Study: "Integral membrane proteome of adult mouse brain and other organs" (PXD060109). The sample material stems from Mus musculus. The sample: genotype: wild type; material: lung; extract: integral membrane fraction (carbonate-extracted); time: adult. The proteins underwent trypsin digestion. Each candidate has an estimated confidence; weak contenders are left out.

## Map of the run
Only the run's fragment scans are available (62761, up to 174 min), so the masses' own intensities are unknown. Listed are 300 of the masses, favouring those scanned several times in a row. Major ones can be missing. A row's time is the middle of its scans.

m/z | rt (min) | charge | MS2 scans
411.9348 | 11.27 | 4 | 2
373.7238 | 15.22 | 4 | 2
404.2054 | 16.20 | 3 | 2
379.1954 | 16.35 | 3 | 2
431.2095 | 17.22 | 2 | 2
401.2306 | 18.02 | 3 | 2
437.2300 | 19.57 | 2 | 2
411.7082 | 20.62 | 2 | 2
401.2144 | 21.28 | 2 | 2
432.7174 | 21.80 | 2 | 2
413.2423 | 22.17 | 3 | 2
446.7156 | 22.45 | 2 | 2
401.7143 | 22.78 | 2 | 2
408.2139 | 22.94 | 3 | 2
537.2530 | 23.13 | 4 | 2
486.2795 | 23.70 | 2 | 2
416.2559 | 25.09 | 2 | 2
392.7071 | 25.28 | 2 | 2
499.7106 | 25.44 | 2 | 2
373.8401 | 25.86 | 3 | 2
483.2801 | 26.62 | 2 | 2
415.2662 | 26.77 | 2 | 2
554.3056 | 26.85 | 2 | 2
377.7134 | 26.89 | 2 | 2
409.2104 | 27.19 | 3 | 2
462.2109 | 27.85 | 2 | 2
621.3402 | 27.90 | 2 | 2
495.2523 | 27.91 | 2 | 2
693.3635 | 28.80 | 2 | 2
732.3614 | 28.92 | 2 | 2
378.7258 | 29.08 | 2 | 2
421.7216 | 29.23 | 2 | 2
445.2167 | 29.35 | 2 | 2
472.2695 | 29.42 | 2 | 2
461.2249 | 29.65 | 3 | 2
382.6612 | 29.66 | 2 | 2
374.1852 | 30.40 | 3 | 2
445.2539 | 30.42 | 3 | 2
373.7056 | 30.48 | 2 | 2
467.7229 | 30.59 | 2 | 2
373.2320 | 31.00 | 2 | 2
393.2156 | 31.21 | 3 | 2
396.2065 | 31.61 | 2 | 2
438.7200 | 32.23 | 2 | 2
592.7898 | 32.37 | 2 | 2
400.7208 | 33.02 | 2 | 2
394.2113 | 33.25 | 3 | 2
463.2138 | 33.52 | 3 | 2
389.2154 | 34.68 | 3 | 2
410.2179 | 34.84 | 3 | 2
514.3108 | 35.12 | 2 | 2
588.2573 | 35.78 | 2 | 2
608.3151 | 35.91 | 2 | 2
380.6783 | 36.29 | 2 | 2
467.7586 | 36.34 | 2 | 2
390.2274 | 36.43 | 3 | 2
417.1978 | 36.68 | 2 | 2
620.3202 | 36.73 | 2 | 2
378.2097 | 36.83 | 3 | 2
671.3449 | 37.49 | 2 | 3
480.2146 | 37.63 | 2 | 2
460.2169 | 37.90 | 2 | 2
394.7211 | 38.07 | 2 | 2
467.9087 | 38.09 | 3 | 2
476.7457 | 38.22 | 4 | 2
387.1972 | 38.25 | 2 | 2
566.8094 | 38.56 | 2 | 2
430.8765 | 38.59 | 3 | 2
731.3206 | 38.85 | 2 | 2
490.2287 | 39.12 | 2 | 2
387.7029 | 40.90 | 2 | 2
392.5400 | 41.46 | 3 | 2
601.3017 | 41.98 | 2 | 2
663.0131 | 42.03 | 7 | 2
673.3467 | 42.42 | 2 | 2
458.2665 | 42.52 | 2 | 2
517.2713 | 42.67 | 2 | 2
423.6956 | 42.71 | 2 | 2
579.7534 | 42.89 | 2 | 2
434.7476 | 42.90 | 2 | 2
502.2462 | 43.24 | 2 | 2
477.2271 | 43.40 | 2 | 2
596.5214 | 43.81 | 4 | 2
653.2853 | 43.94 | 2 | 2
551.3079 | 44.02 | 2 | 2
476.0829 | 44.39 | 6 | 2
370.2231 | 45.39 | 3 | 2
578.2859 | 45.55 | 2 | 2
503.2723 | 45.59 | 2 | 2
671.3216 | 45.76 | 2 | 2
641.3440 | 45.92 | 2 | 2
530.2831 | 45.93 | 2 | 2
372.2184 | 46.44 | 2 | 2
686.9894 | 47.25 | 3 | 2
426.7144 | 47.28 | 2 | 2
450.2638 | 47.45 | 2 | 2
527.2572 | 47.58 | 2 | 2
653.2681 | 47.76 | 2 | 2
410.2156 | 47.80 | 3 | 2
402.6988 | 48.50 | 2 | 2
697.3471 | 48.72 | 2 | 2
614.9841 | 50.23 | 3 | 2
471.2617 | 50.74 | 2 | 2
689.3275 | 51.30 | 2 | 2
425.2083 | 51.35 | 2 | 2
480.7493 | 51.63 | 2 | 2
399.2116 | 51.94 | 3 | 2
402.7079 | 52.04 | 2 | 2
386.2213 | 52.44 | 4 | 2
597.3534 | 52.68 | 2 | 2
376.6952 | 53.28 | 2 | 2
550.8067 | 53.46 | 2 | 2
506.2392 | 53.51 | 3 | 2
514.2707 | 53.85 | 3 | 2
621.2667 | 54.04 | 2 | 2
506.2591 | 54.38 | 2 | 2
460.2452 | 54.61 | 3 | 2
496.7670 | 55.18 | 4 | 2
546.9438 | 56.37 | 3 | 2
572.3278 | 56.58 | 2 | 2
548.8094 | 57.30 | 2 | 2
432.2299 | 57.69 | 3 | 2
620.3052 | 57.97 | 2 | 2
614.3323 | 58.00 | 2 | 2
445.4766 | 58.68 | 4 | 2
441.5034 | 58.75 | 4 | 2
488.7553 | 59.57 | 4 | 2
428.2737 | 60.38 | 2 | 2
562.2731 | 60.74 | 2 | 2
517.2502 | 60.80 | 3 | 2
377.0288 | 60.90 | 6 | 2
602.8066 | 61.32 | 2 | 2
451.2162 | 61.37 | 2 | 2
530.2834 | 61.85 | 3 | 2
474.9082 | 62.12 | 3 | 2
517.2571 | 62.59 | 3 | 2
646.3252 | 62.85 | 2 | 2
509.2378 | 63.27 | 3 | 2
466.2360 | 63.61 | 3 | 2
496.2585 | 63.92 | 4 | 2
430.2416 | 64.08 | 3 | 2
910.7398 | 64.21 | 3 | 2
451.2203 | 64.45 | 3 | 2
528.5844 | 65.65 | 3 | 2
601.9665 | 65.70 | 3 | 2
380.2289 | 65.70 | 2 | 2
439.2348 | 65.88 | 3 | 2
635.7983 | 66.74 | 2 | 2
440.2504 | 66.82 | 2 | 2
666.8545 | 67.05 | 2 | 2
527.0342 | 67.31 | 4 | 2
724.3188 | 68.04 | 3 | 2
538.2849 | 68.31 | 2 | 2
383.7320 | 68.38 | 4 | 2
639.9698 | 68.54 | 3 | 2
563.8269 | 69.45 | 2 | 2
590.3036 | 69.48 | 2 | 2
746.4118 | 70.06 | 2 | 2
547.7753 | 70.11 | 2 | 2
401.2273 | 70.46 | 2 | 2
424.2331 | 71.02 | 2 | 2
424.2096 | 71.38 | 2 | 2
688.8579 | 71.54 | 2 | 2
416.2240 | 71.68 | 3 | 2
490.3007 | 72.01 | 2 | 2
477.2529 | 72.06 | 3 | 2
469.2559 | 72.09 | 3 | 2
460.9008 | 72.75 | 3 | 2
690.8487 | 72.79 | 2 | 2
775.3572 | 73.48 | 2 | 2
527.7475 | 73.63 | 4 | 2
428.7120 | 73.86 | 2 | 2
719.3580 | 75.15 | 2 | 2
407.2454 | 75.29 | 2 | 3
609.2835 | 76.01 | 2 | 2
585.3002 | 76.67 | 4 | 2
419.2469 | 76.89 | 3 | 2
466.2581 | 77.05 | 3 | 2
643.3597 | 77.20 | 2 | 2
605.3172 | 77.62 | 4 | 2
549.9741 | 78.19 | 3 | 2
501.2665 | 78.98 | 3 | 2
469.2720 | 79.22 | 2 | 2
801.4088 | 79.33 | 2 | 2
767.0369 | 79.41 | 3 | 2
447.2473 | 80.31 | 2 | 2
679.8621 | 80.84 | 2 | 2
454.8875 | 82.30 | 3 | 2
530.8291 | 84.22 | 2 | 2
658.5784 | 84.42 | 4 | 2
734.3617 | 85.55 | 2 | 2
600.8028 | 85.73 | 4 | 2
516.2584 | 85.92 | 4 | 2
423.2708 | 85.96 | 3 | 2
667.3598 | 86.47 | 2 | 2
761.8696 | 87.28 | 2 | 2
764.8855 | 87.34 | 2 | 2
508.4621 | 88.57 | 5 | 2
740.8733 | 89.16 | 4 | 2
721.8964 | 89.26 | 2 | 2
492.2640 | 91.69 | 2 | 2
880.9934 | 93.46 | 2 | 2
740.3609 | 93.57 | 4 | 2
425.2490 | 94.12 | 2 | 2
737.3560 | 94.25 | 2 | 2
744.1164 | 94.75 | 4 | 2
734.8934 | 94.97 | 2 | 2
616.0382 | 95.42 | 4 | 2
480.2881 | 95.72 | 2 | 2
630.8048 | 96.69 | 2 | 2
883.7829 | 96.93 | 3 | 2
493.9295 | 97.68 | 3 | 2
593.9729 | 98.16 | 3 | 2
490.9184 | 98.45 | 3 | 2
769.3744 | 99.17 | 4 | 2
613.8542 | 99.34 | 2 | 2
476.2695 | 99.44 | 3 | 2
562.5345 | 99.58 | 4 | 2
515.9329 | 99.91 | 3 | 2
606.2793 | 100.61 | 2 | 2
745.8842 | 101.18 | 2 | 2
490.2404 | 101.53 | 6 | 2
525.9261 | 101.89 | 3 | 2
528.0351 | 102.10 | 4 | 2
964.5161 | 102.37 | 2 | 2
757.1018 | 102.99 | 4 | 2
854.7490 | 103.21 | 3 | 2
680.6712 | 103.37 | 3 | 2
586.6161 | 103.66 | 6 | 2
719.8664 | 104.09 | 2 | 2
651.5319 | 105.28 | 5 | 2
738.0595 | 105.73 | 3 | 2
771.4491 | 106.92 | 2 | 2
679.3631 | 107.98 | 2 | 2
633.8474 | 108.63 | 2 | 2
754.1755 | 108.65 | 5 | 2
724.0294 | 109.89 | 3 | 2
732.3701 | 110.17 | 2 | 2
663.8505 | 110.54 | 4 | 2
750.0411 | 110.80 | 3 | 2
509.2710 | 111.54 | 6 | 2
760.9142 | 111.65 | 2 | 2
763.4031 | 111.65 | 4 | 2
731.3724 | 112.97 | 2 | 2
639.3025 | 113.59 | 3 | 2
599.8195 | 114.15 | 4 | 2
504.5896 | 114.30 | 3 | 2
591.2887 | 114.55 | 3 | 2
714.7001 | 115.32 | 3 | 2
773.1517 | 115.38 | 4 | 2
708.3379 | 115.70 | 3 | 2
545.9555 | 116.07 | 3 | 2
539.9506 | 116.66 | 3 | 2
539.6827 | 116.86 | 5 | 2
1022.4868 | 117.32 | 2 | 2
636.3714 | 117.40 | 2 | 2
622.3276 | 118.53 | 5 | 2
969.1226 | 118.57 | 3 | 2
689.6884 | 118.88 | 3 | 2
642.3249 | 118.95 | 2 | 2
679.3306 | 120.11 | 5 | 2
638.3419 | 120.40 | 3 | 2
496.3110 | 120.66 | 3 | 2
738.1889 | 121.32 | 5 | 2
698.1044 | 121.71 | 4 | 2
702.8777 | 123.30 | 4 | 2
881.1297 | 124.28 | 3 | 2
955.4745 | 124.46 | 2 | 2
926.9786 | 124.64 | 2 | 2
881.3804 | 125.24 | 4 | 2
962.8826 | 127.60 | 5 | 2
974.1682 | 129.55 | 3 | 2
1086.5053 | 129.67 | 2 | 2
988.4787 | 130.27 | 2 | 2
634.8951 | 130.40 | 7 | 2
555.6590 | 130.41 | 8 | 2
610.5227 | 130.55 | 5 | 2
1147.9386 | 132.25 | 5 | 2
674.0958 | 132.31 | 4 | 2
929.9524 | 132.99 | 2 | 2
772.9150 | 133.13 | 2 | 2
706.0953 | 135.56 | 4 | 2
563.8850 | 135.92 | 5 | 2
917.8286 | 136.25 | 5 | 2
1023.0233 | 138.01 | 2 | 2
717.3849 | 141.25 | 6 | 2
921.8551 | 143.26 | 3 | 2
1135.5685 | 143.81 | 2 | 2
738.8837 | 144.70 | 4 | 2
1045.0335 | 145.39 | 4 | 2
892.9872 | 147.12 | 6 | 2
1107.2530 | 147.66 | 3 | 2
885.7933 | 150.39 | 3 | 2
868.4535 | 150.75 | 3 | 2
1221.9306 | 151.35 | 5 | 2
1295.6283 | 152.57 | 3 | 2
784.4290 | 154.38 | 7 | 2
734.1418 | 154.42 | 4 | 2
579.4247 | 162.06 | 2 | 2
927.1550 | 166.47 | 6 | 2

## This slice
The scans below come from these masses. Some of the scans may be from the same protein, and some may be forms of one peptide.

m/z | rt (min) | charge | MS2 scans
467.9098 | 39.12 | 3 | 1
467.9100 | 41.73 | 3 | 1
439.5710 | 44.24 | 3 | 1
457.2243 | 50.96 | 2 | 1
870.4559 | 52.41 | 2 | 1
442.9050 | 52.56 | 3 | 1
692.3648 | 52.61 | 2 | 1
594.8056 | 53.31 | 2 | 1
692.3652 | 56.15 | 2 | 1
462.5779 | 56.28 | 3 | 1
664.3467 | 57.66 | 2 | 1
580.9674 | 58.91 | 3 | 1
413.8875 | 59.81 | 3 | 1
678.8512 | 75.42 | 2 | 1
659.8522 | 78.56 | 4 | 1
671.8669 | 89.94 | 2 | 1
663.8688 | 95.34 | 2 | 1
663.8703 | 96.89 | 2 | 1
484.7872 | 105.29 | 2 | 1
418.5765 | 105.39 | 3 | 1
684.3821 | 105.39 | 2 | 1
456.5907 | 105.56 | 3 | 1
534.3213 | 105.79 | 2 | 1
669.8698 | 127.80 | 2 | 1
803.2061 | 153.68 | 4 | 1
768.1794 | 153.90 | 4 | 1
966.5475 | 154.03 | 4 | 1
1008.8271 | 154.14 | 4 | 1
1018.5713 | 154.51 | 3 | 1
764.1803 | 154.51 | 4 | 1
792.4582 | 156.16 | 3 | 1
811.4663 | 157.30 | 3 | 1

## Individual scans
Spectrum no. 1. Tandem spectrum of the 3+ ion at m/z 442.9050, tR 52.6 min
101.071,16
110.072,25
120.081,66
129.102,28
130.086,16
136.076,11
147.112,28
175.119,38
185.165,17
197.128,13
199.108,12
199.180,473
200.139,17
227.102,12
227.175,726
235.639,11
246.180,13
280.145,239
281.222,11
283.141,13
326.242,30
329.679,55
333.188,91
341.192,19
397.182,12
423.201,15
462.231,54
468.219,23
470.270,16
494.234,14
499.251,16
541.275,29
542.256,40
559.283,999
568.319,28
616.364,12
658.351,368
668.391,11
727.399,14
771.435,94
Fragment ions: 147.112 [y1] | 246.180 [y2] | 616.364 [y5] | 129.102 [y1-H2O] | 130.086 [y1-NH3] | 727.399 [y6-NH3] | 470.270 [y9-H2O^2] | 423.201 [b6-H2O] | 494.234 [b7-H2O] | 101.071 [Q immonium]
Match: ASGPGAAAQIQEVK (prob. 60%)
Protein: Band 3 anion transport protein (Slc4a1, P04919), if the peptide is right
Likely interfering peptide: TSHAAPAATSGFVGAVGHK, 4+, precursor 442.23. Ions: 341.192 [y3] | 397.182 [b4] | 468.219 [b5] | 568.319 [y6]

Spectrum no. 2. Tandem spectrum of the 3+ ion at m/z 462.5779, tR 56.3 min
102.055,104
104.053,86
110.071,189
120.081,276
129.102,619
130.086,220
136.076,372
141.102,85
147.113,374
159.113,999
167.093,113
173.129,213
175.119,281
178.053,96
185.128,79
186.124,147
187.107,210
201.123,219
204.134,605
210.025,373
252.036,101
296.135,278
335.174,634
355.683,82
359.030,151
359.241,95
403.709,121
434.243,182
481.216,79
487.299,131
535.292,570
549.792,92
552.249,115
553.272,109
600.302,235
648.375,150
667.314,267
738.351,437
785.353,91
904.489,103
Fragment ions: 147.113 [y1] | 204.134 [y2] | 335.174 [y3] | 434.243 [y4] | 535.292 [y5] | 648.375 [y6] | 904.489 [y9] | 549.792 [y10^2] | 187.107 [b2] | 553.272 [b5] | 667.314 [b6] | 738.351 [b7] | 129.102 [y1-H2O] | 130.086 [y1-NH3] | 186.124 [y2-H2O] | 159.113 [a2] | 173.129 [int(VT-CO)] | 185.128 [int(AL)] | 201.123 [int(VT)] | 296.135 [int(TH(+57.02))] | 481.216 [int(TH(+57.02)AN)] | 104.053 [M immonium] | 110.071 [H immonium]
Match: SVTH(+57.02)ANALTVMGK (prob. 85%)
Protein: Band 3 anion transport protein (Slc4a1, P04919)

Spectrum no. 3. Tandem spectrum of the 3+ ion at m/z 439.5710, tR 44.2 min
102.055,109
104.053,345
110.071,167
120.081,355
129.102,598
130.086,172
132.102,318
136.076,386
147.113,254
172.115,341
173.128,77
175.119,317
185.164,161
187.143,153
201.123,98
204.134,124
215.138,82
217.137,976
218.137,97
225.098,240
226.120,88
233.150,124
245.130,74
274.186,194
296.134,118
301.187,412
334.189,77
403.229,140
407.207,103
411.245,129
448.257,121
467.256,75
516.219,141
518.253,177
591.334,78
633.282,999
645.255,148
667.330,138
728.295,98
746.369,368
Fragment ions: 147.113 [y1] | 204.134 [y2] | 301.187 [y3] | 448.257 [y4] | 129.102 [y1-H2O] | 130.086 [y1-NH3] | 120.081 [F immonium] | 136.076 [Y immonium]
Match: KFKNSTYFPGK (prob. 90%)
Protein: Band 3 anion transport protein (Slc4a1, P04919)

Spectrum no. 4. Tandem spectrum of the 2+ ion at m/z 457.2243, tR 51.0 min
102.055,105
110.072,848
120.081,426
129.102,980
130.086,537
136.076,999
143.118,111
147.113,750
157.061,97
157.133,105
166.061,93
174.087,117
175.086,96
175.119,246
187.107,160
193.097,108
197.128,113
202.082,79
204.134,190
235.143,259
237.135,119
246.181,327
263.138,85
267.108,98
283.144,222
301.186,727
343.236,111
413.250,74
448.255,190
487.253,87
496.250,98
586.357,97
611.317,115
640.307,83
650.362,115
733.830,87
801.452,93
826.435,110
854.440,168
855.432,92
Against scan 3, the neutral mass is about 403.26 Da lighter. The peaks in common include that scan's y1, y2, y3 and y4.
Fragment ions: 147.113 [y1] | 204.134 [y2] | 301.186 [y3] | 448.255 [y4] | 611.317 [y5] | 202.082 [b2] | 129.102 [y1-H2O] | 130.086 [y1-NH3] | 187.107 [y2-NH3] | 174.087 [a2] | 120.081 [F immonium] | 136.076 [Y immonium]
Match: NSTYFPGK (prob. 99%)
Protein: Band 3 anion transport protein (Slc4a1, P04919)

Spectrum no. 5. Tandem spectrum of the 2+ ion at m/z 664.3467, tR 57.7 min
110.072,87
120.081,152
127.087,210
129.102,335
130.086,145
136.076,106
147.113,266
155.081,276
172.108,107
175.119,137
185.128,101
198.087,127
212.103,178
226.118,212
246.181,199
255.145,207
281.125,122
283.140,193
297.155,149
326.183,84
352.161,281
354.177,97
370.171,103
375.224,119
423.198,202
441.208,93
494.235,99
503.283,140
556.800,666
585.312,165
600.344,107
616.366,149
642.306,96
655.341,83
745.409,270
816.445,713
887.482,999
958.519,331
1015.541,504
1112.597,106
Fragment ions: 147.113 [y1] | 246.181 [y2] | 375.224 [y3] | 503.283 [y4] | 616.366 [y5] | 745.409 [y6] | 816.445 [y7] | 887.482 [y8] | 958.519 [y9] | 1015.541 [y10] | 1112.597 [y11] | 556.800 [y11^2] | 585.312 [y12^2] | 370.171 [b5] | 441.208 [b6] | 129.102 [y1-H2O] | 130.086 [y1-NH3] | 198.087 [b3-H2O] | 352.161 [b5-H2O] | 423.198 [b6-H2O] | 494.235 [b7-H2O] | 655.341 [p-H2O^2] | 127.087 [int(GP-CO)] | 155.081 [int(GP)] | 212.103 [int(GPG)] | 226.118 [int(PGA)] | 283.140 [int(GPGA)] | 297.155 [int(PGAA)]
Match: ASGPGAAAQ(+0.98)IQEVK (prob. 99%)
Protein: Band 3 anion transport protein (Slc4a1, P04919)

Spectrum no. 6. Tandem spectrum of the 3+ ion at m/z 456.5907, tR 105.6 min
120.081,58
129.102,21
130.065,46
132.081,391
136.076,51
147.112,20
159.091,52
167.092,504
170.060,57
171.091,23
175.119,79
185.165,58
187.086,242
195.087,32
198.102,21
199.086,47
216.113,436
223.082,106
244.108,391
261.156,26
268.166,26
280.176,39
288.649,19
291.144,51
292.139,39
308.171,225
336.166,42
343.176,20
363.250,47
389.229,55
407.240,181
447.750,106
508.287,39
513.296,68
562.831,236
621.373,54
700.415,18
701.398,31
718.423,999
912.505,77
Fragment ions: 175.119 [y1] | 508.287 [y4] | 621.373 [y5] | 718.423 [y6] | 912.505 [y7] | 513.296 [y8^2] | 562.831 [y9^2] | 244.108 [b2] | 343.176 [b3] | 701.398 [y6-NH3] | 216.113 [a2] | 268.166 [int(PLG)] | 280.176 [int(IH(+57.02)-CO)] | 292.139 [int(H(+57.02)P)] | 308.171 [int(IH(+57.02))] | 407.240 [int(VIH(+57.02))] | 136.076 [Y immonium] | 159.091 [W immonium]
Match: GWVIH(+57.02)PLGLYR (prob. 90%)
Protein: Band 3 anion transport protein (Slc4a1, P04919)

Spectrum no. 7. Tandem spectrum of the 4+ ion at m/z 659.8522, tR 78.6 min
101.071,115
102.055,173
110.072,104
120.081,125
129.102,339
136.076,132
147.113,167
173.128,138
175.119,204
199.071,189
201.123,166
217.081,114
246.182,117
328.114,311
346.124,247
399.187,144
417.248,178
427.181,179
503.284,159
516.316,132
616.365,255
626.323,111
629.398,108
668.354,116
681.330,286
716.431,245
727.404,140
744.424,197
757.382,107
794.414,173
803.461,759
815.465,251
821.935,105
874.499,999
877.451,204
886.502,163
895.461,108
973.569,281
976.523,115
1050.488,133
Against scan 5, the neutral mass is about 1308.70 Da heavier. The peaks in common include that scan's y1, y2, y4 and y5.
Fragment ions: 147.113 [y1] | 246.182 [y2] | 503.284 [y4] | 616.365 [y5] | 744.424 [y6] | 815.465 [y7] | 886.502 [y8] | 821.935 [y17^2] | 681.330 [b7] | 794.414 [b8] | 895.461 [b9] | 129.102 [y1-H2O] | 727.404 [y6-NH3] | 877.451 [b9-H2O] | 976.523 [b10-H2O] | 101.071 [Q immonium] | 102.055 [E immonium] | 110.072 [H immonium]
Match: SVTHANALTVMGKASGPGAAAQIQEVK (prob. 90%)
Protein: Band 3 anion transport protein (Slc4a1, P04919)

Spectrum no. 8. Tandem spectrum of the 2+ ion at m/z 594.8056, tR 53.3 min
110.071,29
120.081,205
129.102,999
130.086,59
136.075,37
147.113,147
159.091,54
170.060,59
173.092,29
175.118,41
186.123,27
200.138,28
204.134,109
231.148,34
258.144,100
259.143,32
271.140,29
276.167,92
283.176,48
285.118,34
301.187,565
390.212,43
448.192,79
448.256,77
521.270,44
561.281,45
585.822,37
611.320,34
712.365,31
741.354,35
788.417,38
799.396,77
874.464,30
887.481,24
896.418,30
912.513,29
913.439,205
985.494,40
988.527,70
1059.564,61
Against scan 3, the neutral mass is about 128.09 Da lighter. The peaks in common include scan 3's y1, y2, y3 and y4.
Fragment ions: 147.113 [y1] | 204.134 [y2] | 301.187 [y3] | 448.256 [y4] | 611.320 [y5] | 712.365 [y6] | 799.396 [y7] | 913.439 [y8] | 521.270 [y9^2] | 276.167 [b2] | 390.212 [b3] | 741.354 [b6] | 129.102 [y1-H2O] | 130.086 [y1-NH3] | 186.123 [y2-H2O] | 283.176 [y3-H2O] | 896.418 [y8-NH3] | 259.143 [b2-NH3] | 120.081 [F immonium] | 136.075 [Y immonium]
Match: FKNSTYFPGK (prob. 99%)
Protein: Band 3 anion transport protein (Slc4a1, P04919)
Likely interfering peptide: KATVNLLGDEK, 2+, precursor 594.34. Ions: 200.138 [b2] | 788.417 [y7] | 887.481 [y8] | 912.513 [b9] | 988.527 [y9] | 1059.564 [y10]

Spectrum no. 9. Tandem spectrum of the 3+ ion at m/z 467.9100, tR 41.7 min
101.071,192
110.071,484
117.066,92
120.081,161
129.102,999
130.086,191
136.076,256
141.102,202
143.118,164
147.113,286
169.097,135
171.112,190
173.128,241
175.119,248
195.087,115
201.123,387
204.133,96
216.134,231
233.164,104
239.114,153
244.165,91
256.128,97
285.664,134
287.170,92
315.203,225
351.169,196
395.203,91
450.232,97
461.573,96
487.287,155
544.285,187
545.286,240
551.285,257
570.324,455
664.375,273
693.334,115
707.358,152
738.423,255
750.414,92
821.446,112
Fragment ions: 147.113 [y1] | 204.133 [y2] | 351.169 [y3] | 450.232 [y4] | 551.285 [y5] | 664.375 [y6] | 129.102 [y1-H2O] | 130.086 [y1-NH3] | 287.170 [y3-CH4SO] | 487.287 [y5-CH4SO] | 169.097 [b2-H2O] | 395.203 [int(VTH(+57.02))] | 110.071 [H immonium]
Match: SVTH(+57.02)ANALTVM(+15.99)GK (prob. 40%) or (+57.02)-SVTHANALTVM(+15.99)GK (prob. 30%)
Localization is not certain.
Protein: Band 3 anion transport protein (Slc4a1, P04919), if the peptide is right

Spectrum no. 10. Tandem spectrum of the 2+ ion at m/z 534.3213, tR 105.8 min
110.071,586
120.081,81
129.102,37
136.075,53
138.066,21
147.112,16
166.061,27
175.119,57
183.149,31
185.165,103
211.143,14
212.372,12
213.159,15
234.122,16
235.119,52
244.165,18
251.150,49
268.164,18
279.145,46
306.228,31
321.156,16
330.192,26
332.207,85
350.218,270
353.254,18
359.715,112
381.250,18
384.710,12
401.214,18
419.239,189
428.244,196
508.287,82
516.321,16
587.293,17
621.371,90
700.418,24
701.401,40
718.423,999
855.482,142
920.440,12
Against scan 6, this peptide measures about 300.12 Da lighter. Shared peaks include scan 6's y1, y4, y5 and y6.
Fragment ions: 175.119 [y1] | 508.287 [y4] | 621.371 [y5] | 718.423 [y6] | 359.715 [y6^2] | 855.482 [y7] | 428.244 [y7^2] | 213.159 [b2] | 350.218 [b3] | 321.156 [y2-NH3] | 701.401 [y6-NH3] | 332.207 [b3-H2O] | 185.165 [a2] | 183.149 [int(PL-CO)] | 211.143 [int(PL)] | 235.119 [int(HP)] | 251.150 [int(IH)] | 268.164 [int(PLG)] | 381.250 [int(PLGL)] | 110.071 [H immonium] | 136.075 [Y immonium]
Match: VIHPLGLYR (prob. 99%)
Protein: Band 3 anion transport protein (Slc4a1, P04919)

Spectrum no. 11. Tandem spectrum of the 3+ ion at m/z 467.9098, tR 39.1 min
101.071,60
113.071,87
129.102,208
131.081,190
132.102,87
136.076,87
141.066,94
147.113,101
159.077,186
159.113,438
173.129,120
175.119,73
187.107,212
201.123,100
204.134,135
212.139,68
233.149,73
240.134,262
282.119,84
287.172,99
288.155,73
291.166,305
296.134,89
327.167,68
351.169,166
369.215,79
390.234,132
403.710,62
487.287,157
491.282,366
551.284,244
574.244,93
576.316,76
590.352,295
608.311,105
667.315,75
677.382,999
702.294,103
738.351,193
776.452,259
Compared with scan 2, the neutral mass is about 16.00 Da heavier. The peaks in common include scan 2's b2, b6, b7, y1 and y2. Shifted by that mass: scan 2's y3 to 351.169, y5 to 551.284.
Fragment ions: 147.113 [y1] | 204.134 [y2] | 351.169 [y3] | 551.284 [y5] | 608.311 [y11^2] | 187.107 [b2] | 288.155 [b3] | 667.315 [b6] | 738.351 [b7] | 129.102 [y1-H2O] | 287.172 [y3-CH4SO] | 487.287 [y5-CH4SO] | 159.113 [a2]
Match: SVTH(+57.02)ANALTVM(+15.99)GK (prob. 70%)
Protein: Band 3 anion transport protein (Slc4a1, P04919), if the peptide is right

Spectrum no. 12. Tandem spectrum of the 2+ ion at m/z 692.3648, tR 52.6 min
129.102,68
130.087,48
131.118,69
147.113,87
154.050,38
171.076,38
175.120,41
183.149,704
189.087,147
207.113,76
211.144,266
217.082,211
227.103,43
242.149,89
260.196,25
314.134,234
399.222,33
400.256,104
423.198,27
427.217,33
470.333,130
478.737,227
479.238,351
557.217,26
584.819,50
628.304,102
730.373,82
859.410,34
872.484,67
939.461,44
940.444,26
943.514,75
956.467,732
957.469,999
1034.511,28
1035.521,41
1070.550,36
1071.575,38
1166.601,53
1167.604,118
Fragment ions: 147.113 [y1] | 872.484 [y7] | 943.514 [y8] | 1071.575 [y10] | 584.819 [y11^2] | 129.102 [y1-H2O] | 130.087 [y1-NH3] | 423.198 [b6-H2O]
Match: ASGPGAAAQIQE(+57.02)VK (prob. 35%)
Protein: Band 3 anion transport protein (Slc4a1, P04919), if the peptide is right

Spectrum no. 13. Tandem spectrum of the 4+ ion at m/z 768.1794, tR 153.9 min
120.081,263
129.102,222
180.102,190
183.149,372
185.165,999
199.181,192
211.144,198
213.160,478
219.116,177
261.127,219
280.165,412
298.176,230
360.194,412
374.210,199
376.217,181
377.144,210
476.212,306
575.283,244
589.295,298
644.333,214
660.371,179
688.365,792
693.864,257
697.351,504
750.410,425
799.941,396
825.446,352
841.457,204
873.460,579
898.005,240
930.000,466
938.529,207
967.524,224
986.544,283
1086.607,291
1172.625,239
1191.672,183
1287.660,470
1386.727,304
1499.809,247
Fragment ions: 376.217 [y3] | 697.351 [y6] | 825.446 [y7] | 938.529 [y8] | 1172.625 [y10] | 1287.660 [y11] | 644.333 [y11^2] | 1386.727 [y12] | 693.864 [y12^2] | 1499.809 [y13] | 750.410 [y13^2] | 799.941 [y14^2] | 873.460 [y15^2] | 930.000 [y16^2] | 986.544 [y17^2] | 1086.607 [y19^2] | 1191.672 [y21^2] | 213.160 [b2] | 589.295 [b6] | 688.365 [b7] | 129.102 [y1-H2O] | 180.102 [y3-NH3^2] | 841.457 [y15-CH4SO^2] | 898.005 [y16-CH4SO^2] | 967.524 [b10-H2O] | 185.165 [a2] | 660.371 [a7] | 183.149 [int(PI-CO)] | 211.144 [int(PI)] | 261.127 [int(IM(+15.99))] | 280.165 [int(PIS-H2O)] | 298.176 [int(PIS)] | 360.194 [int(IM(+15.99)V)] | 374.210 [int(LIM(+15.99))] | 377.144 [int(GDFG)] | 120.081 [F immonium]
Match: VIGDFGVPISILIM(+15.99)VLVDSFIKGTYTQK (prob. 99%)
Protein: Band 3 anion transport protein (Slc4a1, P04919)

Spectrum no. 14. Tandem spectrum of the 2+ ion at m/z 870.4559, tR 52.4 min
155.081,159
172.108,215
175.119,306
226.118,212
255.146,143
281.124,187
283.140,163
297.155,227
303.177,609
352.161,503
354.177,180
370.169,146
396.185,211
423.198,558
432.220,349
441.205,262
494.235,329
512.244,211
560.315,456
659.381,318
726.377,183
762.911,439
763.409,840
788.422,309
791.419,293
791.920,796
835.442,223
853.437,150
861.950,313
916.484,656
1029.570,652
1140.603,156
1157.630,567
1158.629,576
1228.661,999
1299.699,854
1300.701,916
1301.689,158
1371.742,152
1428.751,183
Against scan 5, the neutral mass is about 412.22 Da heavier. Shared peaks include scan 5's b5 and b6. Shifted by that mass, divided by the ion's charge: scan 5's y6 to 1157.630 (y9 here), y7 to 1228.661 (y10 here), y8 to 1299.699 (y11 here), y11^2 to 762.911 (y14^2 here), y12^2 to 791.419 (y15^2 here).
Fragment ions: 175.119 [y1] | 303.177 [y2] | 432.220 [y3] | 560.315 [y4] | 659.381 [y5] | 788.422 [y6] | 916.484 [y7] | 1029.570 [y8] | 1157.630 [y9] | 1228.661 [y10] | 1299.699 [y11] | 762.911 [y14^2] | 791.419 [y15^2] | 370.169 [b5] | 441.205 [b6] | 512.244 [b7] | 1140.603 [y9-NH3] | 352.161 [b5-H2O] | 423.198 [b6-H2O] | 494.235 [b7-H2O] | 861.950 [p-NH3^2] | 155.081 [int(GP)] | 226.118 [int(PGA)] | 283.140 [int(GPGA)] | 297.155 [int(PGAA)] | 1158.629 [y9 13C] | 1300.701 [y11 13C]
Match: ASGPGAAAQIQEVKEQR (prob. 99%)
Protein: Band 3 anion transport protein (Slc4a1, P04919)

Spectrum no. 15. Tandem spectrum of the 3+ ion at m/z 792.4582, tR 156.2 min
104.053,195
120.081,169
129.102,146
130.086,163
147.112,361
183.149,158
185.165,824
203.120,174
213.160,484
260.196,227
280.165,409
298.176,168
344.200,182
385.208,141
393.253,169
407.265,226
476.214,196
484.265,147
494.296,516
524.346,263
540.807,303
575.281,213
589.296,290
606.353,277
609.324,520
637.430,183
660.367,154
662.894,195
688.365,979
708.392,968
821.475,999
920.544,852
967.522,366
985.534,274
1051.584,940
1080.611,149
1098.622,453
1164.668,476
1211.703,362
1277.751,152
Relative to scan 13, this peptide measures about 694.34 Da lighter. Shared peaks include scan 13's b2, b6 and b7.
Fragment ions: 147.112 [y1] | 260.196 [y2] | 407.265 [y3] | 494.296 [y4] | 609.324 [y5] | 708.392 [y6] | 821.475 [y7] | 920.544 [y8] | 1051.584 [y9] | 1164.668 [y10] | 1277.751 [y11] | 213.160 [b2] | 385.208 [b4] | 589.296 [b6] | 688.365 [b7] | 985.534 [b10] | 1098.622 [b11] | 1211.703 [b12] | 129.102 [y1-H2O] | 130.086 [y1-NH3] | 967.522 [b10-H2O] | 1080.611 [b11-H2O] | 185.165 [a2] | 660.367 [a7] | 280.165 [int(PIS-H2O)] | 298.176 [int(PIS)] | 344.200 [int(IMV)] | 524.346 [int(PISIL)] | 637.430 [int(PISILI)] | 104.053 [M immonium] | 120.081 [F immonium]
Match: VIGDFGVPISILIMVLVDSFIK (prob. 99%)
Protein: Band 3 anion transport protein (Slc4a1, P04919)

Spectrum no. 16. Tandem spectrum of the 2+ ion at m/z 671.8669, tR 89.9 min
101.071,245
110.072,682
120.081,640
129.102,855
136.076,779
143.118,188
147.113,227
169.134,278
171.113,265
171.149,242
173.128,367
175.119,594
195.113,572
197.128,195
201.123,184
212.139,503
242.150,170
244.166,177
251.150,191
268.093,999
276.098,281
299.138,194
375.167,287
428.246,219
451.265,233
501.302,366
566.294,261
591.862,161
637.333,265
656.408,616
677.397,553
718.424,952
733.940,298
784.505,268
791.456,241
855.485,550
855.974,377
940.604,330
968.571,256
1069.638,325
Against scan 10, this peptide measures about 275.09 Da heavier. Recurring here: scan 10's y1, y6, y7 and y7^2.
Fragment ions: 175.119 [y1] | 451.265 [y3] | 718.424 [y6] | 855.485 [y7] | 428.246 [y7^2] | 968.571 [y8] | 276.098 [b2] | 375.167 [b3] | 110.072 [H immonium] | 136.076 [Y immonium]
Match: GW(+31.99)VIHPLGLYR (prob. 90%)
Protein: Band 3 anion transport protein (Slc4a1, P04919)

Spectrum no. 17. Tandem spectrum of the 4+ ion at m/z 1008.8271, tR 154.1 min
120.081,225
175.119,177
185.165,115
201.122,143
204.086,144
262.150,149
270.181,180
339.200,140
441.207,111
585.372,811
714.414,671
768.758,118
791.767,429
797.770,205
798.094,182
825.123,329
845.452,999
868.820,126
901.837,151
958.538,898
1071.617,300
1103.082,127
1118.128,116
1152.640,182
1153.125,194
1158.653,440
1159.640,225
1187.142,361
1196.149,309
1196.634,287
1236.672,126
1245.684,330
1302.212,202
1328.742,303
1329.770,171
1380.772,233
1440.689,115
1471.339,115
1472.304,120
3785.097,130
Fragment ions: 175.119 [y1] | 262.150 [y2] | 585.372 [y5] | 714.414 [y6] | 845.452 [y7] | 958.538 [y8] | 1071.617 [y9] | 1158.653 [y10] | 1328.742 [y12] | 441.207 [b6] | 1152.640 [b23^2] | 768.758 [b23^3] | 1196.149 [b24^2] | 797.770 [b24^3] | 1245.684 [b25^2] | 1302.212 [b26^2] | 1187.142 [b24-H2O^2] | 1236.672 [b25-H2O^2] | 1471.339 [b30-H2O^2] | 201.122 [int(IS)] | 270.181 [int(LVG)]
Match: ASGPGAAAQIQEVKEQRISGLLVSVLVGLSILMEPILSR picked at isotope +2 (prob. 90%)
Protein: Band 3 anion transport protein (Slc4a1, P04919)

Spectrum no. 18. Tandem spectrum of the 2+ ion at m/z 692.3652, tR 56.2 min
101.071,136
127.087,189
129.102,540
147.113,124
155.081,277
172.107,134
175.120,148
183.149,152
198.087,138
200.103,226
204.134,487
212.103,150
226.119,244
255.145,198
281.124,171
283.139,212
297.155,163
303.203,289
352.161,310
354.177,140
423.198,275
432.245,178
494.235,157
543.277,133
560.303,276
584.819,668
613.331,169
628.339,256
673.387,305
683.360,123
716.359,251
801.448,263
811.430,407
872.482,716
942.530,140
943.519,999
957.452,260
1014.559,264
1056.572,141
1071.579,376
Fragment ions: 204.134 [y1] | 303.203 [y2] | 432.245 [y3] | 560.303 [y4] | 673.387 [y5] | 801.448 [y6] | 872.482 [y7] | 943.519 [y8] | 1014.559 [y9] | 1071.579 [y10] | 584.819 [y11^2] | 613.331 [y12^2] | 543.277 [y4-NH3] | 198.087 [b3-H2O] | 352.161 [b5-H2O] | 423.198 [b6-H2O] | 494.235 [b7-H2O] | 683.360 [p-H2O^2] | 127.087 [int(GP-CO)] | 155.081 [int(GP)] | 172.107 [int(AQ-CO)] | 200.103 [int(AQ)] | 212.103 [int(GPG)] | 226.119 [int(PGA)] | 283.139 [int(GPGA)] | 297.155 [int(PGAA)] | 101.071 [Q immonium]
Match: ASGPGAAAQIQEVK(+57.02) (prob. 35%) or ASGPGAAAQIQE(+57.02)VK (prob. 25%)
Localization is not certain.
Protein: Band 3 anion transport protein (Slc4a1, P04919), if the peptide is right

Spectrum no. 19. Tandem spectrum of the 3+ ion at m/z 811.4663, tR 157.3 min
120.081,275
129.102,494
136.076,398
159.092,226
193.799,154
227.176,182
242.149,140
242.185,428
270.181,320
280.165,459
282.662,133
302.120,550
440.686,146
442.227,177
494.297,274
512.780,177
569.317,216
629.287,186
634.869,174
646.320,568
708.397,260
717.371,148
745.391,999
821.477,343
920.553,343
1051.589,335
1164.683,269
Fragment ions: 494.297 [y4] | 708.397 [y6] | 821.477 [y7] | 920.553 [y8] | 1051.589 [y9] | 1164.683 [y10] | 270.181 [b2] | 442.227 [b4] | 646.320 [b6] | 745.391 [b7] | 129.102 [a1] | 242.185 [a2] | 227.176 [int(IL)] | 120.081 [F immonium]
Match: (+57.02)-VIGDFGVPISILIMVLVDSFIK (prob. 35%)
Protein: Band 3 anion transport protein (Slc4a1, P04919), if the peptide is right

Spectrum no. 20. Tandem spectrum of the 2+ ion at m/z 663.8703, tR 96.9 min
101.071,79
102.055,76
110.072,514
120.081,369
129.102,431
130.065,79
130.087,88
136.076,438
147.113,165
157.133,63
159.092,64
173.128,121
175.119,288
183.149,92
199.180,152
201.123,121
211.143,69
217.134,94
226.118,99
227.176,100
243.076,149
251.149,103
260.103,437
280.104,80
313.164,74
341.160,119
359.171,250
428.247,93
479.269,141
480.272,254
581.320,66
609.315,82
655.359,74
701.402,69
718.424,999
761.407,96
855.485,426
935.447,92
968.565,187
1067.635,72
Against scan 16, the neutral mass is about 15.99 Da lighter. Shared peaks include that scan's y1, y6, y7, y7^2 and y8. Moved by the same mass: that scan's b2 to 260.103, b3 to 359.171.
Fragment ions: 175.119 [y1] | 718.424 [y6] | 855.485 [y7] | 428.247 [y7^2] | 968.565 [y8] | 1067.635 [y9] | 260.103 [b2] | 359.171 [b3] | 609.315 [b5] | 701.402 [y6-NH3] | 341.160 [b3-H2O] | 581.320 [a5] | 655.359 [p-NH3^2] | 183.149 [int(PL-CO)] | 211.143 [int(PL)] | 251.149 [int(IH)] | 110.072 [H immonium] | 136.076 [Y immonium] | 159.092 [W immonium]
Match: GW(+15.99)VIHPLGLYR (prob. 75%)
Protein: Band 3 anion transport protein (Slc4a1, P04919), if the peptide is right

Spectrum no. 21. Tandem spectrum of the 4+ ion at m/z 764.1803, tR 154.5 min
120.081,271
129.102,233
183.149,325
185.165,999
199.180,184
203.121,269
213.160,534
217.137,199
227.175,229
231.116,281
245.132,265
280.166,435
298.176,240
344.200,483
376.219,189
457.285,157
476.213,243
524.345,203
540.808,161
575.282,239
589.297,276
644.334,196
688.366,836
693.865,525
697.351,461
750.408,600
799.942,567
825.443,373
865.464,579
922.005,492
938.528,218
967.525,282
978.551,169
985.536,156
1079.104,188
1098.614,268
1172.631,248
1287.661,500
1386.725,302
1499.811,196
Relative to scan 13, the neutral mass is about 16.00 Da lighter. Shared peaks include scan 13's y10, y11, y11^2, y12, y12^2, y13, y13^2 and y14^2. Shifted by that mass, divided by the ion's charge: that scan's y15^2 to 865.464, y16^2 to 922.005, y17^2 to 978.551.
Fragment ions: 376.219 [y3] | 697.351 [y6] | 825.443 [y7] | 938.528 [y8] | 1172.631 [y10] | 1287.661 [y11] | 644.334 [y11^2] | 1386.725 [y12] | 693.865 [y12^2] | 1499.811 [y13] | 750.408 [y13^2] | 799.942 [y14^2] | 865.464 [y15^2] | 922.005 [y16^2] | 978.551 [y17^2] | 213.160 [b2] | 589.297 [b6] | 688.366 [b7] | 985.536 [b10] | 1098.614 [b11] | 129.102 [y1-H2O] | 967.525 [b10-H2O] | 185.165 [a2] | 199.180 [int(IL-CO)] | 203.121 [int(MV-CO)] | 217.137 [int(IM-CO)] | 227.175 [int(IL)] | 231.116 [int(MV)] | 245.132 [int(IM)] | 280.166 [int(PIS-H2O)] | 298.176 [int(PIS)] | 344.200 [int(IMV)] | 457.285 [int(LIMV)] | 524.345 [int(PISIL)] | 120.081 [F immonium]
Match: VIGDFGVPISILIMVLVDSFIKGTYTQK (prob. 99%)
Protein: Band 3 anion transport protein (Slc4a1, P04919)

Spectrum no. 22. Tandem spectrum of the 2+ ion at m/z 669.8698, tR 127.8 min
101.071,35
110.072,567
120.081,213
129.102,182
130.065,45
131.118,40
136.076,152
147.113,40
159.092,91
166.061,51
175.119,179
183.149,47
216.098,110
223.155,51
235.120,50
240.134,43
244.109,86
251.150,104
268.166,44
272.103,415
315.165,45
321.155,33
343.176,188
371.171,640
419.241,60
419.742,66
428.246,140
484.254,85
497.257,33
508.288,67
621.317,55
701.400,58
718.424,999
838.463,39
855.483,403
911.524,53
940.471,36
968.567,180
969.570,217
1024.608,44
Compared with scan 6, this peptide measures about 29.03 Da lighter. Recurring here: that scan's y1, y4 and y6.
Fragment ions: 175.119 [y1] | 508.288 [y4] | 718.424 [y6] | 855.483 [y7] | 428.246 [y7^2] | 968.567 [y8] | 272.103 [b2] | 371.171 [b3] | 484.254 [b4] | 621.317 [b5] | 321.155 [y2-NH3] | 701.400 [y6-NH3] | 838.463 [y7-NH3] | 244.109 [a2] | 343.176 [a3] | 223.155 [int(IH-CO)] | 235.120 [int(HP)] | 251.150 [int(IH)] | 268.166 [int(PLG)] | 110.072 [H immonium] | 136.076 [Y immonium] | 159.092 [W immonium] | 969.570 [y8 13C]
Match: (+27.99)-GWVIHPLGLYR (prob. 85%)
Protein: Band 3 anion transport protein (Slc4a1, P04919)

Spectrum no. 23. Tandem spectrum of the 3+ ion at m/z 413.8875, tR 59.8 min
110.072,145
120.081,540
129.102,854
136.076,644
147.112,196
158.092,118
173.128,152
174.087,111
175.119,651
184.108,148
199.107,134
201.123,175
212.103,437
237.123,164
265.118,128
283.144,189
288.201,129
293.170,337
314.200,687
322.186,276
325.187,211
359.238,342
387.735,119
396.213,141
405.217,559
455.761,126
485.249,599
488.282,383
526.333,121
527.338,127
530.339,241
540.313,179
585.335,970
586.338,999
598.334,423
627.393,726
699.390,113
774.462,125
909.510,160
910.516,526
Compared with scan 4, this peptide measures about 326.21 Da heavier. Shifted by that mass: that scan's y2 to 530.339 (y4 here), y3 to 627.393 (y5 here), y4 to 774.462 (y6 here).
Fragment ions: 175.119 [y1] | 288.201 [y2] | 530.339 [y4] | 627.393 [y5] | 314.200 [y5^2] | 774.462 [y6] | 387.735 [y6^2] | 158.092 [y1-NH3] | 174.087 [a2] | 120.081 [F immonium] | 136.076 [Y immonium]
Match: NSTYFPGK(+57.02)LR (prob. 75%)
Protein: Band 3 anion transport protein (Slc4a1, P04919), if the peptide is right

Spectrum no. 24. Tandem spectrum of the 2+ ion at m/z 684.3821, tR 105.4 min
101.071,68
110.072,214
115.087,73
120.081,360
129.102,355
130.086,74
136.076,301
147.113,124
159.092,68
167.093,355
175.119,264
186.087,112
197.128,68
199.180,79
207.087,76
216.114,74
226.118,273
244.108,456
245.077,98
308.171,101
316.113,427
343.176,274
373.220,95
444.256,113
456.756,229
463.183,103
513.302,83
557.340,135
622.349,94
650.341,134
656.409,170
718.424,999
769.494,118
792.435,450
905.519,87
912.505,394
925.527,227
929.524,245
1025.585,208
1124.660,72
Same neutral mass as scan 6, at another charge and at about the same time. Shared peaks include that scan's b2, b3, y1, y6, y7 and y8^2.
Fragment ions: 175.119 [y1] | 718.424 [y6] | 912.505 [y7] | 456.756 [y7^2] | 1025.585 [y8] | 513.302 [y8^2] | 1124.660 [y9] | 244.108 [b2] | 343.176 [b3] | 650.341 [b5] | 216.114 [a2] | 622.349 [a5] | 308.171 [int(IH(+57.02))] | 110.072 [H immonium] | 136.076 [Y immonium] | 159.092 [W immonium]
Match: GWVIH(+57.02)PLGLYR (prob. 90%)
Protein: Band 3 anion transport protein (Slc4a1, P04919)

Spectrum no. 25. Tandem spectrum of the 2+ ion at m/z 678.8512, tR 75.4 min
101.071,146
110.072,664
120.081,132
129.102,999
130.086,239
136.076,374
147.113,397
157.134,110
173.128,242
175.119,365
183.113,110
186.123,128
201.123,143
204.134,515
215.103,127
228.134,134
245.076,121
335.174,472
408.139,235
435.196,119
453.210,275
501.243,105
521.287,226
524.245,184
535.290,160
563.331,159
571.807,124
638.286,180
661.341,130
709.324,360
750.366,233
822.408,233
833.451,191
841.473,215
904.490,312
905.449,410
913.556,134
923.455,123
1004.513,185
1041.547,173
Fragment ions: nothing assigned
Match: unassigned

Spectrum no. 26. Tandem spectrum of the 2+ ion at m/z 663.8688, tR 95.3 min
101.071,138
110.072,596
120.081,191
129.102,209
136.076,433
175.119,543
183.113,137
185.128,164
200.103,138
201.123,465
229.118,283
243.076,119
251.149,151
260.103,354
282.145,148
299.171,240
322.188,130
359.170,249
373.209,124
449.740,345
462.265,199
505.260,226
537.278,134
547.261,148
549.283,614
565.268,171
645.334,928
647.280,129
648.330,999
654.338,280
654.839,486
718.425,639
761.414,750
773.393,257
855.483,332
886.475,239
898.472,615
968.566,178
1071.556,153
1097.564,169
Against scan 22, the neutral mass is about 12.00 Da lighter. The peaks in common include scan 22's y1, y6, y7 and y8. Shifted by that mass: scan 22's b2 to 260.103, b3 to 359.170.
Fragment ions: 175.119 [y1] | 718.425 [y6] | 855.483 [y7] | 968.566 [y8] | 260.103 [b2] | 359.170 [b3] | 110.072 [H immonium] | 136.076 [Y immonium]
Match: GW(+15.99)VIHPLGLYR (prob. 75%)
Protein: Band 3 anion transport protein (Slc4a1, P04919), if the peptide is right

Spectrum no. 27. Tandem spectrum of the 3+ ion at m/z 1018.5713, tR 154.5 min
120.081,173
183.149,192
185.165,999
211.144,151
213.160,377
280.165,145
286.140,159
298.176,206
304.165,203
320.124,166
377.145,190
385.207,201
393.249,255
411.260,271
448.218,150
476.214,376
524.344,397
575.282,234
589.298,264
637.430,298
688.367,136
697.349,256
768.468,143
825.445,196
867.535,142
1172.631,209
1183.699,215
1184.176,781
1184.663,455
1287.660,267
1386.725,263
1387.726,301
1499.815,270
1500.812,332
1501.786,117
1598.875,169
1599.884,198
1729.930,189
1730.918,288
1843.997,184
The same neutral mass as scan 21, at another charge and at about the same time. The peaks in common include that scan's b6, b7, y6, y7, y10, y11, y12 and y13.
Fragment ions: 697.349 [y6] | 825.445 [y7] | 1172.631 [y10] | 1287.660 [y11] | 1386.725 [y12] | 1499.815 [y13] | 1598.875 [y14] | 1729.930 [y15] | 213.160 [b2] | 385.207 [b4] | 589.298 [b6] | 688.367 [b7] | 185.165 [a2] | 280.165 [int(PIS-H2O)] | 286.140 [int(IGD)] | 298.176 [int(PIS)] | 304.165 [int(FGV)] | 320.124 [int(GDF)] | 377.145 [int(GDFG)] | 411.260 [int(PISI)] | 524.344 [int(PISIL)] | 637.430 [int(PISILI)] | 120.081 [F immonium] | 1387.726 [y12 13C] | 1500.812 [y13 13C] | 1599.884 [y14 13C] | 1730.918 [y15 13C]
Match: VIGDFGVPISILIMVLVDSFIKGTYTQK (prob. 90%)
Protein: Band 3 anion transport protein (Slc4a1, P04919)

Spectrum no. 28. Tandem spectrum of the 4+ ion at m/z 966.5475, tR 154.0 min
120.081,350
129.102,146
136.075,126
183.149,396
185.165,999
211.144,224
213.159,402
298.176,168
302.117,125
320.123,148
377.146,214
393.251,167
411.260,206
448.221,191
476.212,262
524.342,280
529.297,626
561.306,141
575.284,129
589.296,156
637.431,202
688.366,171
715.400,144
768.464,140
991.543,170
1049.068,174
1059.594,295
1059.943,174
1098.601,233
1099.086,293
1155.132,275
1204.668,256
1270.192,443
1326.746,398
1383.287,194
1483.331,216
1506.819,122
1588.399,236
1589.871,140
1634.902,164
Relative to scan 21, the neutral mass is about 809.47 Da heavier. Recurring here: that scan's b2, b6, b7 and b11. Shifted by that mass, divided by the ion's charge: that scan's y6 to 1506.819 (y14 here), y7 to 1634.902 (y15 here), y11^2 to 1049.068 (y19^2 here), y13^2 to 1155.132 (y21^2 here), y14^2 to 1204.668 (y22^2 here).
Fragment ions: 529.297 [y5] | 715.400 [y7] | 1506.819 [y14] | 1634.902 [y15] | 991.543 [y18^2] | 1049.068 [y19^2] | 1155.132 [y21^2] | 1204.668 [y22^2] | 1270.192 [y23^2] | 1326.746 [y24^2] | 1383.287 [y25^2] | 1483.331 [y27^2] | 1588.399 [y29^2] | 213.159 [b2] | 589.296 [b6] | 688.366 [b7] | 1098.601 [b11] | 129.102 [y1-H2O] | 185.165 [a2] | 561.306 [a6] | 183.149 [int(PI-CO)] | 211.144 [int(PI)] | 298.176 [int(PIS)] | 320.123 [int(GDF)] | 377.146 [int(GDFG)] | 411.260 [int(PISI)] | 524.342 [int(PISIL)] | 637.431 [int(PISILI)] | 120.081 [F immonium] | 136.075 [Y immonium]
Match: VIGDFGVPISILIMVLVDSFIKGTYTQKLSVPDGLK (prob. 90%)
Protein: Band 3 anion transport protein (Slc4a1, P04919)

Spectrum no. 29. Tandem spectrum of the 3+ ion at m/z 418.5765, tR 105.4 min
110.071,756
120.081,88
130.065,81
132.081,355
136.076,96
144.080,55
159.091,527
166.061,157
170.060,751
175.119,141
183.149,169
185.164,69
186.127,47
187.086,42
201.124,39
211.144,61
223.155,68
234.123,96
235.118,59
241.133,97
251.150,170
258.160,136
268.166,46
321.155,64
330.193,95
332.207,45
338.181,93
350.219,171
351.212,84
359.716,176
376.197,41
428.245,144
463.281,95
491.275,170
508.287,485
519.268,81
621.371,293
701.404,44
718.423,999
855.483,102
Compared with scan 6, this peptide measures about 114.04 Da lighter. The peaks in common include scan 6's y1, y4, y5 and y6.
Fragment ions: 175.119 [y1] | 338.181 [y2] | 508.287 [y4] | 621.371 [y5] | 718.423 [y6] | 359.716 [y6^2] | 855.483 [y7] | 428.245 [y7^2] | 321.155 [y2-NH3] | 258.160 [a2] | 183.149 [int(PL-CO)] | 211.144 [int(PL)] | 223.155 [int(IH-CO)] | 235.118 [int(HP)] | 251.150 [int(IH)] | 268.166 [int(PLG)] | 350.219 [int(VIH)] | 110.071 [H immonium] | 136.076 [Y immonium] | 159.091 [W immonium]
Match: WVIHPLGLYR (prob. 99%)
Protein: Band 3 anion transport protein (Slc4a1, P04919)

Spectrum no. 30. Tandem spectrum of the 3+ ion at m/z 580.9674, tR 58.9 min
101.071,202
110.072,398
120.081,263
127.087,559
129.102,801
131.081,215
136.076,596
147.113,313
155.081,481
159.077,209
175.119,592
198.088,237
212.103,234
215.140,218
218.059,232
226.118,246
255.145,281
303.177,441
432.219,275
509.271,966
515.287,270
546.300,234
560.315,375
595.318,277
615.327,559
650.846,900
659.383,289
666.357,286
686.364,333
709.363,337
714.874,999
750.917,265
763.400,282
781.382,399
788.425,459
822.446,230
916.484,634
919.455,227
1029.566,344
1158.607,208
Compared with scan 14, the neutral mass is about 0.98 Da heavier. Recurring here: that scan's y1, y2, y3, y4, y5, y6, y7 and y8. Moved by the same mass, divided by the ion's charge: scan 14's y9 to 1158.607, y14^2 to 763.400.
Fragment ions: 175.119 [y1] | 303.177 [y2] | 432.219 [y3] | 560.315 [y4] | 659.383 [y5] | 788.425 [y6] | 916.484 [y7] | 1029.566 [y8] | 515.287 [y8^2] | 1158.607 [y9] | 615.327 [y10^2] | 650.846 [y11^2] | 686.364 [y12^2] | 714.874 [y13^2] | 763.400 [y14^2] | 509.271 [y14^3] | 159.077 [b2] | 198.088 [b3-H2O] | 131.081 [a2] | 127.087 [int(GP-CO)] | 155.081 [int(GP)] | 212.103 [int(GPG)] | 226.118 [int(PGA)] | 101.071 [Q immonium]
Match: ASGPGAAAQ(+0.98)IQEVKEQR (prob. 99%)
Protein: Band 3 anion transport protein (Slc4a1, P04919)

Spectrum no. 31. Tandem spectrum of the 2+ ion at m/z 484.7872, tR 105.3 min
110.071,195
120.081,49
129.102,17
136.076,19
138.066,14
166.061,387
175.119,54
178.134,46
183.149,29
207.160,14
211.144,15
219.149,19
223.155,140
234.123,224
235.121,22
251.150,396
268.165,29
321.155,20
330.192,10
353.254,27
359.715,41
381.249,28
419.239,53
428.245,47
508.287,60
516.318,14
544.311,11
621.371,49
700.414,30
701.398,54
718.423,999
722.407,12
Relative to scan 10, the neutral mass is about 99.07 Da lighter. The peaks in common include that scan's y1, y4, y5, y6, y6^2 and y7^2. Shifted by that mass: scan 10's b3 to 251.150 (b2 here).
Fragment ions: 175.119 [y1] | 508.287 [y4] | 621.371 [y5] | 718.423 [y6] | 359.715 [y6^2] | 428.245 [y7^2] | 251.150 [b2] | 321.155 [y2-NH3] | 701.398 [y6-NH3] | 330.192 [b3-H2O] | 223.155 [a2] | 183.149 [int(PL-CO)] | 211.144 [int(PL)] | 235.121 [int(HP)] | 268.165 [int(PLG)] | 381.249 [int(PLGL)] | 544.311 [int(PLGLY)] | 110.071 [H immonium] | 136.076 [Y immonium]
Match: IHPLGLYR (prob. 99%)
Protein: Band 3 anion transport protein (Slc4a1, P04919)

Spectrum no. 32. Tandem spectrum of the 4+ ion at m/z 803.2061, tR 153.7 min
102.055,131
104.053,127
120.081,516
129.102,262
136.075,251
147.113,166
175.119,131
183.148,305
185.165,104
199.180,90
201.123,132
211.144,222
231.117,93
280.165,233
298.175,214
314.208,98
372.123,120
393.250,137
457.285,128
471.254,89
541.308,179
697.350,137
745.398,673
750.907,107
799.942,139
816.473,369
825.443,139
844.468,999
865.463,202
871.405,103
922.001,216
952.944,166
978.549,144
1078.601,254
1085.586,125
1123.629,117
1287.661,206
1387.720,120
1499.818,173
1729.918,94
Compared with scan 21, the neutral mass is about 156.10 Da heavier. Shared peaks include scan 21's y6, y7, y11, y13, y14^2, y15^2, y16^2 and y17^2. Shifted by that mass: that scan's b6 to 745.398 (b7 here), b7 to 844.468 (b8 here).
Fragment ions: 147.113 [y1] | 697.350 [y6] | 825.443 [y7] | 1085.586 [y9] | 1287.661 [y11] | 1499.818 [y13] | 799.942 [y14^2] | 1729.918 [y15] | 865.463 [y15^2] | 922.001 [y16^2] | 978.549 [y17^2] | 1078.601 [y19^2] | 541.308 [b5] | 745.398 [b7] | 844.468 [b8] | 471.254 [b9^2] | 129.102 [y1-H2O] | 120.081 [b2-NH3^2] | 1123.629 [b11-H2O] | 816.473 [a8] | 183.148 [int(PI-CO)] | 201.123 [int(IS)] | 211.144 [int(PI)] | 231.117 [int(MV)] | 280.165 [int(PIS-H2O)] | 298.175 [int(PIS)] | 314.208 [int(ISI)] | 457.285 [int(LIMV)] | 104.053 [M immonium] | 136.075 [Y immonium]
Match: RVIGDFGVPISILIMVLVDSFIKGTYTQK (prob. 99%)
Protein: Band 3 anion transport protein (Slc4a1, P04919)

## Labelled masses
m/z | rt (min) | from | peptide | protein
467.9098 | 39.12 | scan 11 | SVTH(+57.02)ANALTVM(+15.99)GK (uncertain) | Slc4a1, if the peptide is right
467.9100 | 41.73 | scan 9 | SVTH(+57.02)ANALTVM(+15.99)GK (only a guess) | Slc4a1, if the peptide is right
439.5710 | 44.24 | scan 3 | KFKNSTYFPGK | Slc4a1
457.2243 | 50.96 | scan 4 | NSTYFPGK | Slc4a1
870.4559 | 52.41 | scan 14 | ASGPGAAAQIQEVKEQR | Slc4a1
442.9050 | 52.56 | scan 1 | ASGPGAAAQIQEVK (uncertain) | Slc4a1, if the peptide is right
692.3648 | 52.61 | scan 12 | ASGPGAAAQIQE(+57.02)VK (only a guess) | Slc4a1, if the peptide is right
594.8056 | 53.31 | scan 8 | FKNSTYFPGK | Slc4a1
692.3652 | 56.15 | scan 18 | ASGPGAAAQIQEVK(+57.02) (only a guess) | Slc4a1, if the peptide is right
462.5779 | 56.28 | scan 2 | SVTH(+57.02)ANALTVMGK | Slc4a1
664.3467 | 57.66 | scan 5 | ASGPGAAAQ(+0.98)IQEVK | Slc4a1
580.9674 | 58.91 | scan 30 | ASGPGAAAQ(+0.98)IQEVKEQR | Slc4a1
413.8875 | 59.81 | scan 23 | NSTYFPGK(+57.02)LR (uncertain) | Slc4a1, if the peptide is right
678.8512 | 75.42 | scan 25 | unlabelled | -
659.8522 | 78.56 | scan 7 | SVTHANALTVMGKASGPGAAAQIQEVK | Slc4a1
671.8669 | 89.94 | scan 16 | GW(+31.99)VIHPLGLYR | Slc4a1
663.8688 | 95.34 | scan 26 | GW(+15.99)VIHPLGLYR (uncertain) | Slc4a1, if the peptide is right
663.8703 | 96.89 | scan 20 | GW(+15.99)VIHPLGLYR (uncertain) | Slc4a1, if the peptide is right
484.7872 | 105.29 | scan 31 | IHPLGLYR | Slc4a1
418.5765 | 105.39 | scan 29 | WVIHPLGLYR | Slc4a1
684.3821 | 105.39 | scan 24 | GWVIH(+57.02)PLGLYR | Slc4a1
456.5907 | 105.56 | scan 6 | GWVIH(+57.02)PLGLYR | Slc4a1
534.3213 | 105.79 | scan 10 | VIHPLGLYR | Slc4a1
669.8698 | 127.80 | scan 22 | (+27.99)-GWVIHPLGLYR | Slc4a1
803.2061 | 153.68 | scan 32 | RVIGDFGVPISILIMVLVDSFIKGTYTQK | Slc4a1
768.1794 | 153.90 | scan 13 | VIGDFGVPISILIM(+15.99)VLVDSFIKGTYTQK | Slc4a1
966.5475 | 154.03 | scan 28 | VIGDFGVPISILIMVLVDSFIKGTYTQKLSVPDGLK | Slc4a1
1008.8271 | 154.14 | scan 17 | ASGPGAAAQIQEVKEQRISGLLVSVLVGLSILMEPILSR picked at isotope +2 | Slc4a1
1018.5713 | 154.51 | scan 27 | VIGDFGVPISILIMVLVDSFIKGTYTQK | Slc4a1
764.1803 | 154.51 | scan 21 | VIGDFGVPISILIMVLVDSFIKGTYTQK | Slc4a1
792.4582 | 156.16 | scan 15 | VIGDFGVPISILIMVLVDSFIK | Slc4a1
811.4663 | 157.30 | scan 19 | (+57.02)-VIGDFGVPISILIMVLVDSFIK (only a guess) | Slc4a1, if the peptide is right

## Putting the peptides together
- Scans 2, 3, 4, 5, 6, 7, 8, 10, 13, 14, 15, 16, 17, 21, 22, 24, 27, 28, 29, 30, 31 and 32: 16 peptides of Band 3 anion transport protein (Slc4a1, P04919). These scans cover residues 608-618, 621-657, 665-675 and 749-800 of its 929 residues. Scans 1, 9, 11, 12, 18, 19, 20, 23 and 26 may belong here too.